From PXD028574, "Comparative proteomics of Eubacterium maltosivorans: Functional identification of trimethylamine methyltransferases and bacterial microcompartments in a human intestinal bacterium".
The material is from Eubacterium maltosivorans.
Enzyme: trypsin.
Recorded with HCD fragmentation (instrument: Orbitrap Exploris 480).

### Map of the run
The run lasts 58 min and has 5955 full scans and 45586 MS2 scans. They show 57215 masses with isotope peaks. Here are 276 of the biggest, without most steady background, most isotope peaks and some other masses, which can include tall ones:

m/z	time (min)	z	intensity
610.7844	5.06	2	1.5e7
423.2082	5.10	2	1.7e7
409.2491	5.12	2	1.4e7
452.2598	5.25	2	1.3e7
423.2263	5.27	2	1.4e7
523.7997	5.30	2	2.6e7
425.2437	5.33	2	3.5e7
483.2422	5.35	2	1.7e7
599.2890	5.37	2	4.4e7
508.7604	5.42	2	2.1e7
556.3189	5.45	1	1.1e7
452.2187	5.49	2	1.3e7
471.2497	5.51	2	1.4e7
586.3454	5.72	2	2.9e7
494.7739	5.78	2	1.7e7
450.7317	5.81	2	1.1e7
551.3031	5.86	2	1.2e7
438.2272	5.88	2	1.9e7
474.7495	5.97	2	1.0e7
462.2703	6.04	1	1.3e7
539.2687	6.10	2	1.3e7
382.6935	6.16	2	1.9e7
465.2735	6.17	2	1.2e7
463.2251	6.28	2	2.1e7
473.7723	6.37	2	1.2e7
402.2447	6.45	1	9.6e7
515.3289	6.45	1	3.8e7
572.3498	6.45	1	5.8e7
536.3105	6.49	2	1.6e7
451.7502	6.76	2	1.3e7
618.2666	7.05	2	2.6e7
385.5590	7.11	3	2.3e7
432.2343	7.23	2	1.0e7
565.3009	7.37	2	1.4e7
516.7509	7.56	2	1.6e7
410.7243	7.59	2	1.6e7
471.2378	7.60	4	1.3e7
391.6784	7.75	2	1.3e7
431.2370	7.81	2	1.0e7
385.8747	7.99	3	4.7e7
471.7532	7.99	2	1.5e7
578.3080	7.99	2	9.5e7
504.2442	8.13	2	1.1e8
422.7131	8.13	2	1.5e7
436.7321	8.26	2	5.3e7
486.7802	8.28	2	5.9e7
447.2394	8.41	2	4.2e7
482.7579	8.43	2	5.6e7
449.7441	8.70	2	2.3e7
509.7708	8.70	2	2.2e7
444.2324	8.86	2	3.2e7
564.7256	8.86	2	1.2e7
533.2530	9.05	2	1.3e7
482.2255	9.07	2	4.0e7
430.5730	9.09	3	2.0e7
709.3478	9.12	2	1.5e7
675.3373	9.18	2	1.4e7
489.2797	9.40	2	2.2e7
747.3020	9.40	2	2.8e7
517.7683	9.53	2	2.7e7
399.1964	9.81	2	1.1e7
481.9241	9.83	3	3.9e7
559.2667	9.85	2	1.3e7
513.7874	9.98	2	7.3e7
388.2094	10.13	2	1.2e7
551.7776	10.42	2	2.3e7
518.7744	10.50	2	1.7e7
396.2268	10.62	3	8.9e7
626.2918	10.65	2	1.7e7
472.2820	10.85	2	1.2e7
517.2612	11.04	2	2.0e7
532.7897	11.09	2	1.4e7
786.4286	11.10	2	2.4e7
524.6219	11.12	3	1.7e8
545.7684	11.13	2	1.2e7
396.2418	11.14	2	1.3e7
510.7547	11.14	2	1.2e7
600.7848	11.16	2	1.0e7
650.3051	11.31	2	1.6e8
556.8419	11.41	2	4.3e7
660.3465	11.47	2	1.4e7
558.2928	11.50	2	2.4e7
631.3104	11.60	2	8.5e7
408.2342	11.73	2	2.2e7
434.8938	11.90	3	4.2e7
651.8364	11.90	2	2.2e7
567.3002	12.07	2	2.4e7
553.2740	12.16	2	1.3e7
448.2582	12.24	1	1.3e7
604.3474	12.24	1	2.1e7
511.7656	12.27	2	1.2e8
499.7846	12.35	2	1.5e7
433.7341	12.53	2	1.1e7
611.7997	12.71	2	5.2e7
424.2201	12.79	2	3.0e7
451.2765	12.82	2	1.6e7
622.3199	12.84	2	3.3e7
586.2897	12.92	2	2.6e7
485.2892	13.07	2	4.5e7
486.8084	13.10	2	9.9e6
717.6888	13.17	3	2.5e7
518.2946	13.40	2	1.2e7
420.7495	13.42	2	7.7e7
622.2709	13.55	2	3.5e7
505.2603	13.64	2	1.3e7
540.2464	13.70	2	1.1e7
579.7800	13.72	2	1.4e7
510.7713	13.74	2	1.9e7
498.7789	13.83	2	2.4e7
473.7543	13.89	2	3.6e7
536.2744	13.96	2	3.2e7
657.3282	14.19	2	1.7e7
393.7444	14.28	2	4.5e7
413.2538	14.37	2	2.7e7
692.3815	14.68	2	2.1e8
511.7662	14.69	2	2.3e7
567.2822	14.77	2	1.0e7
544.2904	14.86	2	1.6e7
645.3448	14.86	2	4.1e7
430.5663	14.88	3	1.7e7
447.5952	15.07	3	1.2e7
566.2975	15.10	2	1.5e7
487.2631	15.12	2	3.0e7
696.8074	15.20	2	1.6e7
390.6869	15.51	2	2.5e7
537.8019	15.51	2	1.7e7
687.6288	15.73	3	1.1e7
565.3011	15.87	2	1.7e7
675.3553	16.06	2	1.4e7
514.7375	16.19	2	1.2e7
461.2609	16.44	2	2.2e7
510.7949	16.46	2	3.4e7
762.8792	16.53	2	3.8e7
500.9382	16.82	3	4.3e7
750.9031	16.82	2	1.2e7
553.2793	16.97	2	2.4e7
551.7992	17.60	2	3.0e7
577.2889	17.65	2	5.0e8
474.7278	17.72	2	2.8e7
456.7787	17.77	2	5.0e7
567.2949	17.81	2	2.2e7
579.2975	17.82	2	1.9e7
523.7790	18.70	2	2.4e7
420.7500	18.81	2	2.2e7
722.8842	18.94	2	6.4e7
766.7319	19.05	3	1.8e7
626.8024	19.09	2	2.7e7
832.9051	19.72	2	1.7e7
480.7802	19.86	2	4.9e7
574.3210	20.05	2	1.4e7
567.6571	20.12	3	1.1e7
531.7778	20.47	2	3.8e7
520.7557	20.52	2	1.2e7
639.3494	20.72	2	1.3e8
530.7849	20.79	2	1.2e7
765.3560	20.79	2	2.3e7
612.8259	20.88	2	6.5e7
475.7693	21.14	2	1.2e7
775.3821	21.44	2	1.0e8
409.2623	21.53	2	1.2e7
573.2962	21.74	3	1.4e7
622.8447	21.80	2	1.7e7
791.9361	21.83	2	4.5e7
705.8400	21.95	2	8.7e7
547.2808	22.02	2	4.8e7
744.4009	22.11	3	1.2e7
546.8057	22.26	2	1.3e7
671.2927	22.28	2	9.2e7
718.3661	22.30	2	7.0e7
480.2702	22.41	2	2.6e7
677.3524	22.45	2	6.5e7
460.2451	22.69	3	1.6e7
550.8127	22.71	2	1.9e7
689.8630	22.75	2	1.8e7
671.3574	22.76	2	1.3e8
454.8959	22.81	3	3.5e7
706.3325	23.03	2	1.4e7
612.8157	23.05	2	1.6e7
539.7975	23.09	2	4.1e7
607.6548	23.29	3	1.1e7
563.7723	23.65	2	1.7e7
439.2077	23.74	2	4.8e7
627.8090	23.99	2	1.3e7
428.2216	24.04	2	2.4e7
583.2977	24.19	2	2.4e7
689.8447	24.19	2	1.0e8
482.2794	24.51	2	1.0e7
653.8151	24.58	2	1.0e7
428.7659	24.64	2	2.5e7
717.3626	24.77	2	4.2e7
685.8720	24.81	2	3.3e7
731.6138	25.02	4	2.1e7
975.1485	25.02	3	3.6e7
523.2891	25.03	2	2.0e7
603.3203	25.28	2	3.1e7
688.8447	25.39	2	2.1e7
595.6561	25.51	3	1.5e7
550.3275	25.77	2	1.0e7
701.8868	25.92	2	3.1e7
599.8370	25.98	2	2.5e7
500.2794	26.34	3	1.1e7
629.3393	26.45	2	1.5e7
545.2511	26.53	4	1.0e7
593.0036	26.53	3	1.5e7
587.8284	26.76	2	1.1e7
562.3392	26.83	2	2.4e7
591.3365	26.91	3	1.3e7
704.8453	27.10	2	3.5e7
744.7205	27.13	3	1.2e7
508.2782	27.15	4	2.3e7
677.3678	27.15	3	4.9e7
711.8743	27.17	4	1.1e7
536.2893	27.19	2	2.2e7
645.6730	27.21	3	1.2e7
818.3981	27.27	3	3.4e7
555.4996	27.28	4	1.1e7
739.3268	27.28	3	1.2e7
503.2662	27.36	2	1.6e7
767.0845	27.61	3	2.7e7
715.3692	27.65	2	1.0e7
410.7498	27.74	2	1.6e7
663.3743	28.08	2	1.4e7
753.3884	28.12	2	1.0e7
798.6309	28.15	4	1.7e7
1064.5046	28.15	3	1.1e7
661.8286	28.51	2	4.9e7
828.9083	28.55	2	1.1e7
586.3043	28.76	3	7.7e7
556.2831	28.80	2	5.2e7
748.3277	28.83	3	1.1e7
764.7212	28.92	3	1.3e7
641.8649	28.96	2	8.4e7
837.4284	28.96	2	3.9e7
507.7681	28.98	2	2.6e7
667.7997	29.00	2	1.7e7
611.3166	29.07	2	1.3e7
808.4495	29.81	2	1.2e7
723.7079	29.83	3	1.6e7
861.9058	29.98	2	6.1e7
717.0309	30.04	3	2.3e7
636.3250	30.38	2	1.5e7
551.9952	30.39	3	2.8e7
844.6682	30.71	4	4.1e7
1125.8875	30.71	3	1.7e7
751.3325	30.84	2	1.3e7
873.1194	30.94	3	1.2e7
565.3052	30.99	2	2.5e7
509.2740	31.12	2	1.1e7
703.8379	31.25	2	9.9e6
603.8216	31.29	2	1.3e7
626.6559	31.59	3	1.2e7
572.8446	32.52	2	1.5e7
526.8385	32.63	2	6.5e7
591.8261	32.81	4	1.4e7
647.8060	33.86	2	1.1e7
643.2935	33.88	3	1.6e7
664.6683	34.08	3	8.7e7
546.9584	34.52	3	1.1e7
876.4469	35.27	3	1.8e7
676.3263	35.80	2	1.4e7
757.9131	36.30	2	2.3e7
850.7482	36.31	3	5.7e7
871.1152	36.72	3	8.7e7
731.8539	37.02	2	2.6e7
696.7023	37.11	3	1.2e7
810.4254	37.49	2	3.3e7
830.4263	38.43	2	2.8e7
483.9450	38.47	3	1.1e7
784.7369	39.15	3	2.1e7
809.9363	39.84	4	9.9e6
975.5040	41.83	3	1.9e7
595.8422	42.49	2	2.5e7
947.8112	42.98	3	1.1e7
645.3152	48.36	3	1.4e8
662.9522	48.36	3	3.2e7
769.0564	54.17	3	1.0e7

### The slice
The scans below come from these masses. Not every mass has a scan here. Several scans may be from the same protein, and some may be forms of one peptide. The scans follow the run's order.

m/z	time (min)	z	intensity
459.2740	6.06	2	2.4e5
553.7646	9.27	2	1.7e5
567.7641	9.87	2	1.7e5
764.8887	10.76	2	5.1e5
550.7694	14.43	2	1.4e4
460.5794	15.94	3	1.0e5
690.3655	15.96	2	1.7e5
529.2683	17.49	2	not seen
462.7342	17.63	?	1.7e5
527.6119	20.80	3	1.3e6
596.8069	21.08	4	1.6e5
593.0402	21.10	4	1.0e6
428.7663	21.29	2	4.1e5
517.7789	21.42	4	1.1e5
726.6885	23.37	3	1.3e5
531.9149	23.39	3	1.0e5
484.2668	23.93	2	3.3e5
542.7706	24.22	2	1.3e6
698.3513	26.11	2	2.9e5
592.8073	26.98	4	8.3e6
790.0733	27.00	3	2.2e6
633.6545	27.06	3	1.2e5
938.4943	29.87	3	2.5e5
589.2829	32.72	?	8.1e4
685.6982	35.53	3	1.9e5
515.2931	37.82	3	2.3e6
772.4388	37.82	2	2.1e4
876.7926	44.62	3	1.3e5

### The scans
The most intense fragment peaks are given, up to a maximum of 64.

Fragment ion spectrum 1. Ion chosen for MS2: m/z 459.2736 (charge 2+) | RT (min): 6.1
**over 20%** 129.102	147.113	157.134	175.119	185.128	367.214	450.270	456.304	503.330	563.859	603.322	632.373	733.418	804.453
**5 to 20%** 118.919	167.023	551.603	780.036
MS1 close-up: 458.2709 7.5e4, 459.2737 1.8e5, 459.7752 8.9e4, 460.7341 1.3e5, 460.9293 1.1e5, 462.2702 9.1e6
Peak labels:
175.12  y1 +R
503.33  y4 +LSK
632.37  y5 +E
733.42  y6 +T
367.21  y6(2+)
804.45  y7 +A
185.13  b2 +LA
157.13  a2
450.27  precursor-H2O(2+)
Match: LATELSKR (confidence 0.95)

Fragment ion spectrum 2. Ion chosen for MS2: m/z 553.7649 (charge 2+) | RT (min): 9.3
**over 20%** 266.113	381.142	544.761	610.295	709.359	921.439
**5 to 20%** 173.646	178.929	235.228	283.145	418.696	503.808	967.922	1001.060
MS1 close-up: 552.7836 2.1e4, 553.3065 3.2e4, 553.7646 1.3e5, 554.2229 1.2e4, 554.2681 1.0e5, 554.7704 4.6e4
Peak labels:
610.30  y5
709.36  y6 +V
921.44  y8 +PD
283.15  b3 +QGP
266.11  b3-NH3
381.14  b4-NH3
544.76  precursor-H2O(2+)
Match: QGPDVGSQYR (confidence 0.90)

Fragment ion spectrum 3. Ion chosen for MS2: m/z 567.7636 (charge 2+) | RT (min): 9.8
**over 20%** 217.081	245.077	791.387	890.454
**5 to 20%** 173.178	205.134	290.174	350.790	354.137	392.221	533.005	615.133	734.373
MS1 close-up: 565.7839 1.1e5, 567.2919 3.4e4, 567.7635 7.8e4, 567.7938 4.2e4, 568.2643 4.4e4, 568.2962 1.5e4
Peak labels:
734.37  y6
791.39  y7 +G
890.45  y8 +V
245.08  b2 +DE
217.08  a2
Match: DEVGGTC(pam)LNR (confidence 0.35)

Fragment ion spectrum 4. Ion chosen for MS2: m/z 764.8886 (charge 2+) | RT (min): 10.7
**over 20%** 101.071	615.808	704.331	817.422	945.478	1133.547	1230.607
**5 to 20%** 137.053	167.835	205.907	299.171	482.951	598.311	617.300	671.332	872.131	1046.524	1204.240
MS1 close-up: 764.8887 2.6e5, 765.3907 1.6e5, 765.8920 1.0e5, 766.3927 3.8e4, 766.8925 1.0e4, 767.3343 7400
Peak labels:
617.30  y6
704.33  y7 +S
817.42  y8 +L
945.48  y9 +Q
1046.52  y10 +T
1133.55  y11 +S
1230.61  y12 +P
615.81  y12(2+)
299.17  b3 +LGQ
101.07  immonium Q
Match: LGQPSTQLSGGEAQR (confidence 0.99)

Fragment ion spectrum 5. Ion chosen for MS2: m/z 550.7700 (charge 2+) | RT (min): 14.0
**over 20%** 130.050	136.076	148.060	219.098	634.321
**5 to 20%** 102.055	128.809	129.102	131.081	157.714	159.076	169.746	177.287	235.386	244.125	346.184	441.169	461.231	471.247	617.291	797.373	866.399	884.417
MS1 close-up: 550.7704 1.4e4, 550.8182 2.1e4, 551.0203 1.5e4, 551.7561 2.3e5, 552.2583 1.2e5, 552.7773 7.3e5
Peak labels: none
Match: unassigned

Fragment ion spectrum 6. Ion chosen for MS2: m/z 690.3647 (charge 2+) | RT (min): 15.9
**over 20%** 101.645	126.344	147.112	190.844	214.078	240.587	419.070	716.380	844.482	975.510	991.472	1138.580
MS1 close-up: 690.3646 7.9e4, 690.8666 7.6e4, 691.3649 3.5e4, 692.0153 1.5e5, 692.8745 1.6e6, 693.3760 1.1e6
Peak labels:
147.11  y1 +K
716.38  y6
844.48  y7 +K
975.51  y8 +M
1138.58  y9 +Y
991.47  b9
Match: GAIYMKPETLEK (confidence 0.99)

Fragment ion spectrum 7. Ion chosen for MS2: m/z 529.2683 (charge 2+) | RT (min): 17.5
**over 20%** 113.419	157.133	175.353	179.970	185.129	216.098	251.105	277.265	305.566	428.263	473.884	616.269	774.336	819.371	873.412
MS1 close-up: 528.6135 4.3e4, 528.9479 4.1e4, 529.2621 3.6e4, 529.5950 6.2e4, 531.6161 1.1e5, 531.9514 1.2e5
Peak labels:
616.27  y4
774.34  y6 +GT
873.41  y7 +V
185.13  b2 +AL
157.13  a2
Match: ALVGTDYYR (confidence 0.90)

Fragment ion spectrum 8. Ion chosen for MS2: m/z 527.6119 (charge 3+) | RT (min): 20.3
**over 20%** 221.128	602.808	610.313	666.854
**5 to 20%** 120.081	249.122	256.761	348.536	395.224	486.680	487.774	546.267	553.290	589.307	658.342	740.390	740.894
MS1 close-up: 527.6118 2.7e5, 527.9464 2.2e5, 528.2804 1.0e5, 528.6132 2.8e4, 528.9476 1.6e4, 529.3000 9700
Peak labels:
487.77  y8(2+)
553.29  y9(2+) +M
610.31  y10(2+) +N
666.85  y11(2+) +L
740.39  y12(2+) +F
249.12  b2 +TF
658.34  y11-NH3(2+)
221.13  a2
120.08  immonium F
740.89  y12(2+) M+1
Match: TFLNMSRDELARK (confidence 0.75) or TFLNMSREDLARK (confidence 0.15)
More than one sequence is compatible with the scan.

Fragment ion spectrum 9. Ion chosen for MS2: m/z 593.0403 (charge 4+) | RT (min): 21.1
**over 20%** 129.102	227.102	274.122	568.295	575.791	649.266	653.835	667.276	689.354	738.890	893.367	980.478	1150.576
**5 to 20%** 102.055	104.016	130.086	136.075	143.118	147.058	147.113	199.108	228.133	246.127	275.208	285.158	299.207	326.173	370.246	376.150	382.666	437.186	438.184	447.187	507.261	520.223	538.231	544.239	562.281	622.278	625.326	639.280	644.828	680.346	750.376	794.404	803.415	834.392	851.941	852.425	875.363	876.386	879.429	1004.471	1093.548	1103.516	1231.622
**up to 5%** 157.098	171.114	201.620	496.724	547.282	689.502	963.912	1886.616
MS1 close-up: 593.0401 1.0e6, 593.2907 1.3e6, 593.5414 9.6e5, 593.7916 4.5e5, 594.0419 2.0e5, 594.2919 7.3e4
Peak labels:
147.11  y1 +K
275.21  y2 +K
507.26  y4 +CE
622.28  y5 +D
750.38  y6 +K
879.43  y7 +E
980.48  y8 +T
1093.55  y9 +L
547.28  y9(2+)
1150.58  y10 +G
575.79  y10(2+)
625.33  y11(2+) +V
653.84  y12(2+) +G
689.35  y13(2+) +A
738.89  y14(2+) +V
803.42  y15(2+) +E
851.94  y16(2+) +P
568.30  y16(3+)
274.12  b2 +C(pam)V
437.19  b3 +Y
538.23  b4 +T
667.28  b5 +E
893.37  b7 +PE
129.10  y1-H2O
130.09  y1-NH3
1231.62  y11-H2O
644.83  y12-H2O(2+)
680.35  y13-H2O(2+)
794.40  y15-H2O(2+)
520.22  b4-H2O
649.27  b5-H2O
875.36  b7-H2O
1103.52  b20-NH3(2+)
147.06  a1
246.13  a2
639.28  a5
143.12  int(VA-CO)
157.10  int(GV)
171.11  int(VA)
199.11  int(EP-CO)
227.10  int(EP)
228.13  int(VAG)
285.16  int(AGVG)
326.17  int(PEV)
102.06  immonium E
136.08  immonium Y
Match: C(pam)VYTEPEVAGVGLTEKDCEKK (confidence 0.70)

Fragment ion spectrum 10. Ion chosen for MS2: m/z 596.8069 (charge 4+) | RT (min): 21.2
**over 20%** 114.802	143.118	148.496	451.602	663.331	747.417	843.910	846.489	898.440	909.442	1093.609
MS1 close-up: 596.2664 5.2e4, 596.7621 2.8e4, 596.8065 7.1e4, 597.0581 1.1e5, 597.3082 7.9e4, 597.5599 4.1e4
Peak labels:
747.42  y7
846.49  y8 +V
843.91  y16(2+)
Match: EGIVAVENAM(ox)GADKHVAYAAVPR (confidence 0.60)

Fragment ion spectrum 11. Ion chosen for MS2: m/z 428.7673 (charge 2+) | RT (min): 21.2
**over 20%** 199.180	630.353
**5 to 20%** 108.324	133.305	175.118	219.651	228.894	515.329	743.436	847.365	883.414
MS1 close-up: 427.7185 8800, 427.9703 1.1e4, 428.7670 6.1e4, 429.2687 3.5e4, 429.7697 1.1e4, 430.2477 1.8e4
Peak labels:
175.12  y1 +R
515.33  y4 +VLQ
630.35  y5 +D
743.44  y6 +I
199.18  a2
Match: LIDVLQR (confidence 0.99)

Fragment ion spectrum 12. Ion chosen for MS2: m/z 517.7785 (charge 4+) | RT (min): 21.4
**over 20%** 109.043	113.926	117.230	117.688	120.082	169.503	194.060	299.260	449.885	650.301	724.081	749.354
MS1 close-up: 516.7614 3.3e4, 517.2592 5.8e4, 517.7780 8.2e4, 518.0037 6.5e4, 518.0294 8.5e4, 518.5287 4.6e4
Peak labels:
650.30  y6
749.35  y7 +V
Match: IKVHTGVGVAEVEVSDDSVK (confidence 0.60)

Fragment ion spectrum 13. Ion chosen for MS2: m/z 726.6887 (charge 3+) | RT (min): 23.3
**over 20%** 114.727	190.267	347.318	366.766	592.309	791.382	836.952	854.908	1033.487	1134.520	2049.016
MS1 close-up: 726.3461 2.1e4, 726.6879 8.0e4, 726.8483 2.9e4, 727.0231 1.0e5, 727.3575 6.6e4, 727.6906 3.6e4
Peak labels:
791.38  y7
1134.52  y10 +DEV
854.91  y15(2+)
Match: LGAEVTCIEKDEVGGTC(pam)LNR (confidence 0.35)

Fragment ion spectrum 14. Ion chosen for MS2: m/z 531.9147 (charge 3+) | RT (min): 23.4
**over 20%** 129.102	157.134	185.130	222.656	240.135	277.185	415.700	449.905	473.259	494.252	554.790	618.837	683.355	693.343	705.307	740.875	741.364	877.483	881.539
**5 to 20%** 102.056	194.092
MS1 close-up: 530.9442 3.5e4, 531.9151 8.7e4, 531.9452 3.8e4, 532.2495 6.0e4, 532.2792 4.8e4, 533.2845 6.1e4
Peak labels:
693.34  y6
415.70  y7(2+) +H
705.31  y12(2+)
185.13  b2 +AI
157.13  a2
102.06  immonium E
Match: AISDEFTHFNAEGR (confidence 0.60)

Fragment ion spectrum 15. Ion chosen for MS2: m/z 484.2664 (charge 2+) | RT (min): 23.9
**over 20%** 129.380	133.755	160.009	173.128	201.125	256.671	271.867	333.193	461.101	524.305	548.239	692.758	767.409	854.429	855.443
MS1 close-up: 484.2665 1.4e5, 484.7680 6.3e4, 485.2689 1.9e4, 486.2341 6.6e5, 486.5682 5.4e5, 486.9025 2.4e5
Peak labels:
333.19  y2 +WK
767.41  y6
854.43  y7 +S
201.13  b2 +LS
173.13  a2
Match: LSGTYLWK (confidence 0.90)

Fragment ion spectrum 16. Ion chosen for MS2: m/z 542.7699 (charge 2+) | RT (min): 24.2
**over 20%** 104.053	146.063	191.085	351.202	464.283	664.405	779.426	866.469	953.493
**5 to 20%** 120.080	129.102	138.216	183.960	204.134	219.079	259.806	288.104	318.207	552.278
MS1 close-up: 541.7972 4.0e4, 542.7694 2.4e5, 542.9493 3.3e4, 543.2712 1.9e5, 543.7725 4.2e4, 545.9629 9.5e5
Peak labels:
204.13  y2 +GK
351.20  y3 +F
464.28  y4 +L
664.41  y6 +SI
779.43  y7 +D
866.47  y8 +S
953.49  y9 +S
219.08  b2 +MS
129.10  y1-H2O
288.10  b3-H2O
191.09  a2
104.05  immonium M
120.08  immonium F
Match: MSSDSILFGK (confidence 0.99)

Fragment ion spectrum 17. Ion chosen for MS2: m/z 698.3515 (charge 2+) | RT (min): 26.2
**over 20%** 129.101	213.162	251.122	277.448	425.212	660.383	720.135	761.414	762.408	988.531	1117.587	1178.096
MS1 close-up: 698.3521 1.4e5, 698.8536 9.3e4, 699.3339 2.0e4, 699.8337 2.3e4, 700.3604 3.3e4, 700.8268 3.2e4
Peak labels:
761.41  y7
988.53  y9 +NI
1117.59  y10 +E
251.12  a2
Match: FMENITGVVETR (confidence 0.90)

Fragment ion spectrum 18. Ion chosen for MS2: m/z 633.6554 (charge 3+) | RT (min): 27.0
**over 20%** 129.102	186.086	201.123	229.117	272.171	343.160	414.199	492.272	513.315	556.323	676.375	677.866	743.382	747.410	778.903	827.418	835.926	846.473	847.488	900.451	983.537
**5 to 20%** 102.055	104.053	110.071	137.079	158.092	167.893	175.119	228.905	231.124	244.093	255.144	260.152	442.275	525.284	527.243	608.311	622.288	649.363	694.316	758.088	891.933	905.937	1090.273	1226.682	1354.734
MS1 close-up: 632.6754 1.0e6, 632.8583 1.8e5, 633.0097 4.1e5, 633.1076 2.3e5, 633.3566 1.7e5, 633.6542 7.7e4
Peak labels:
175.12  y1 +R
272.17  y2 +P
442.28  y4 +AV
513.32  y5 +A
676.38  y6 +Y
747.41  y7 +A
846.47  y8 +V
983.54  y9 +H
492.27  y9(2+)
556.32  y10(2+) +K
1226.68  y11 +D
649.36  y12(2+) +A
1354.73  y13 +G
677.87  y13(2+)
743.38  y14(2+) +M
778.90  y15(2+) +A
835.93  y16(2+) +N
900.45  y17(2+) +E
229.12  b2 +VE
343.16  b3 +N
414.20  b4 +A
527.24  b10(2+)
158.09  y1-NH3
255.14  y2-NH3
827.42  y16-NH3(2+)
891.93  y17-NH3(2+)
201.12  a2
186.09  int(NA)
244.09  int(EN)
102.06  immonium E
104.05  immonium M
110.07  immonium H
Match: VENAMGADKHVAYAAVPR (confidence 0.99)

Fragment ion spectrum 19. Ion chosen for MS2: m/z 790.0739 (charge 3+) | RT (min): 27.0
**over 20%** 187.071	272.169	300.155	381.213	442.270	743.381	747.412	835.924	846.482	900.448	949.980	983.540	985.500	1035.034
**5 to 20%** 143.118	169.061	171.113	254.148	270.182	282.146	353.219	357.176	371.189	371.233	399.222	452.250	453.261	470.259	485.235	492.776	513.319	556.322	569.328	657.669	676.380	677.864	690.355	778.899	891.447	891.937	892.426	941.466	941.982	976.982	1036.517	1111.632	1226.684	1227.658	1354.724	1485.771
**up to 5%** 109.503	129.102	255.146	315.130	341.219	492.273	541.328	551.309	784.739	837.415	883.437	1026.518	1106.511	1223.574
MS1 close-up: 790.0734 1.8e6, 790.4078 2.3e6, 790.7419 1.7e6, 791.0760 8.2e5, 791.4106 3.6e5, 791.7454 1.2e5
Compared with scan 18, this peptide measures about 469.26 Da heavier. Shared peaks include scan 18's y9(2+), y10(2+), y13, y13(2+), y14(2+), y15(2+), y16(2+) and y17(2+). Shifted by that mass: scan 18's b4 to 883.44 (b9 here).
Peak labels:
272.17  y2 +PR
371.23  y3 +V
442.27  y4 +A
513.32  y5 +A
676.38  y6 +Y
747.41  y7 +A
846.48  y8 +V
983.54  y9 +H
492.27  y9(2+)
1111.63  y10 +K
556.32  y10(2+)
1354.72  y13 +GAD
677.86  y13(2+)
1485.77  y14 +M
743.38  y14(2+)
778.90  y15(2+) +A
835.92  y16(2+) +N
900.45  y17(2+) +E
949.98  y18(2+) +V
985.50  y19(2+) +A
1035.03  y20(2+) +V
690.36  y20(3+)
187.07  b2 +EG
300.16  b3 +I
399.22  b4 +V
470.26  b5 +A
569.33  b6 +V
883.44  b9 +ENA
255.15  y2-NH3
891.45  y17-H2O(2+)
891.94  y17-NH3(2+)
941.47  y18-NH3(2+)
976.98  y19-NH3(2+)
1026.52  y20-NH3(2+)
169.06  b2-H2O
282.15  b3-H2O
381.21  b4-H2O
452.25  b5-H2O
551.31  b6-H2O
143.12  int(GI-CO)
171.11  int(GI)
270.18  int(GIV)
315.13  int(ENA)
341.22  int(GIVA)
Match: EGIVAVENAMGADKHVAYAAVPR (confidence 0.99)

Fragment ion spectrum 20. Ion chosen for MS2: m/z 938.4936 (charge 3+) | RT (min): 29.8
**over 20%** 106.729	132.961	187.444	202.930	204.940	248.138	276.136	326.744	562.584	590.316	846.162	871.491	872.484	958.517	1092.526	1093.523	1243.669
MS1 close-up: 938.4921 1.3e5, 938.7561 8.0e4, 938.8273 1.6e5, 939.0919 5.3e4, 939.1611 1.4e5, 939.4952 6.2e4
Peak labels:
590.32  y5
871.49  y8 +PAI
958.52  y9 +S
1243.67  y12 +DGL
276.14  b2 +QF
248.14  a2
Match: QFLGQTQKPNVESIDGLSPAISIDQK (confidence 0.60)

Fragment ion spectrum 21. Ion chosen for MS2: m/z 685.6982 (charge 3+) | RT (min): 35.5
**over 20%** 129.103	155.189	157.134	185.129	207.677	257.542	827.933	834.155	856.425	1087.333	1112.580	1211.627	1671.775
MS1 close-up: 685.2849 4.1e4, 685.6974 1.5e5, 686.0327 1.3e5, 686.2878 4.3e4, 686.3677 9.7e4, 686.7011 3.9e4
Peak labels:
1112.58  y9
1211.63  y10 +V
827.93  y15(2+)
185.13  b2 +LA
129.10  y1-H2O
157.13  a2
Match: LADTGSTVVVIEHQLDMVK (confidence 0.60)

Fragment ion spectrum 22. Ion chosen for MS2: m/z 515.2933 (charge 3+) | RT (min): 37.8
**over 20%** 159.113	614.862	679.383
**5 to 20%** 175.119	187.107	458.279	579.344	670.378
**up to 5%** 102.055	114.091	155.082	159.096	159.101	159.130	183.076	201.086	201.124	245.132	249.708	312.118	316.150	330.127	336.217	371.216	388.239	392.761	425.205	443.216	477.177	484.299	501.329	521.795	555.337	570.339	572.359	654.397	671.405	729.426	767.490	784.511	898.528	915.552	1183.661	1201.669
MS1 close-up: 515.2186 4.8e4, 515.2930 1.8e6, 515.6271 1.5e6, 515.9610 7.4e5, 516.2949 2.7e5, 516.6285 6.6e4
Peak labels:
175.12  y1 +R
388.24  y3 +GR
501.33  y4 +I
572.36  y5 +A
336.22  y6(2+) +V
784.51  y7 +L
392.76  y7(2+)
915.55  y8 +M
458.28  y8(2+)
579.34  y10(2+) +EI
614.86  y11(2+) +A
679.38  y12(2+) +E
187.11  b2 +SV
316.15  b3 +E
371.22  y3-NH3
484.30  y4-NH3
555.34  y5-NH3
654.40  y6-NH3
767.49  y7-NH3
898.53  y8-NH3
570.34  y10-H2O(2+)
670.38  y12-H2O(2+)
159.11  a2
183.08  int(EA-H2O)
201.09  int(EA)
245.13  int(IM)
312.12  int(EAE-H2O)
330.13  int(EAE)
443.22  int(EAEI)
102.06  immonium E
Match: SVEAEIMLVAIGRR (confidence 0.99)

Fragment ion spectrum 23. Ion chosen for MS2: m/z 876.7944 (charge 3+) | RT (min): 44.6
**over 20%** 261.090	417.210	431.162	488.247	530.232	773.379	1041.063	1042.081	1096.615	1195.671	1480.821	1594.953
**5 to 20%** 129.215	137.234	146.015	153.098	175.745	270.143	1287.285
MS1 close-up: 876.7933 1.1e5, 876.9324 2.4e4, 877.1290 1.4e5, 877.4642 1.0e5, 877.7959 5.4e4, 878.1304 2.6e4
Peak labels:
153.10  y3(2+) +ASK
1096.62  y11
1195.67  y12 +V
1480.82  y15 +GDI
1041.06  y21(2+)
261.09  b2 +ME
431.16  b4-H2O
530.23  b5-H2O
Match: METSVPGVYAIGDIVATAQLAHVASK (confidence 0.60)

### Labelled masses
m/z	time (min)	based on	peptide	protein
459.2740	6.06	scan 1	LATELSKR	uvrA
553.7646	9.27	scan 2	QGPDVGSQYR	msrA
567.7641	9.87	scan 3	DEVGGTC(pam)LNR (only a guess)	lpdA, if the peptide is right
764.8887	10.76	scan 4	LGQPSTQLSGGEAQR	uvrA
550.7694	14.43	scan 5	unknown	-
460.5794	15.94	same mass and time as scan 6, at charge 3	GAIYMKPETLEK	moaC
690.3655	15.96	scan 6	GAIYMKPETLEK	moaC
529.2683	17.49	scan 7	ALVGTDYYR	ATPase (A0A4P9C5F7)
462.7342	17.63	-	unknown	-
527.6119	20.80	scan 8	TFLNMSRDELARK (uncertain)	XRE family transcriptional regulator (A0A4P9CA74), if the peptide is right
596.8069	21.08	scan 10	EGIVAVENAM(ox)GADKHVAYAAVPR (uncertain)	lpdA, if the peptide is right
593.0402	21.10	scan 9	C(pam)VYTEPEVAGVGLTEKDCEKK (uncertain)	lpdA, if the peptide is right
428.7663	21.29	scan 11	LIDVLQR	uvrA
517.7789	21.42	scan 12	IKVHTGVGVAEVEVSDDSVK (uncertain)	lpdA, if the peptide is right
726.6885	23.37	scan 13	LGAEVTCIEKDEVGGTC(pam)LNR (only a guess)	lpdA, if the peptide is right
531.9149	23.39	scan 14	AISDEFTHFNAEGR (uncertain)	moaC, if the peptide is right
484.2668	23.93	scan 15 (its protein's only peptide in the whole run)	LSGTYLWK	Transcriptional regulator (A0A4P9C8Z9) (rests on one peptide)
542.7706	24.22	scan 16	MSSDSILFGK	XRE family transcriptional regulator (A0A4P9CB94)
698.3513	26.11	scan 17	FMENITGVVETR	msrA
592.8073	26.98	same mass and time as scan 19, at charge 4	EGIVAVENAMGADKHVAYAAVPR	lpdA
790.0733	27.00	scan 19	EGIVAVENAMGADKHVAYAAVPR	lpdA
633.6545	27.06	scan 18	VENAMGADKHVAYAAVPR	lpdA
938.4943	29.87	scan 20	QFLGQTQKPNVESIDGLSPAISIDQK (uncertain)	uvrA, if the peptide is right
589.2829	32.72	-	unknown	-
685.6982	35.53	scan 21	LADTGSTVVVIEHQLDMVK (uncertain)	uvrA, if the peptide is right
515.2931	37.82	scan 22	SVEAEIMLVAIGRR	lpdA
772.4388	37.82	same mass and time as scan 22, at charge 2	SVEAEIMLVAIGRR	lpdA
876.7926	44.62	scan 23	METSVPGVYAIGDIVATAQLAHVASK (uncertain)	lpdA, if the peptide is right

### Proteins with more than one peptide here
- Scans 1, 4 and 11: 3 peptides of UvrABC system protein A (uvrA, A0A4V1GLW6). These scans cover residues 817-831, 834-841 and 865-871 of its 941 residues. Scans 20 and 21 may belong here too.
- Scans 2 and 17: 2 peptides of Peptide methionine sulfoxide reductase MsrA (msrA, A0A4P9C5Z4). These scans cover residues 20-31 and 88-97 of its 175 residues.
- Scans 18, 19 and 22: 3 peptides of Dihydrolipoyl dehydrogenase (lpdA, A0A4P9CBA1). These scans cover residues 253-266 and 319-341 of its 457 residues. Scans 3, 9, 10, 12, 13 and 23 may belong here too.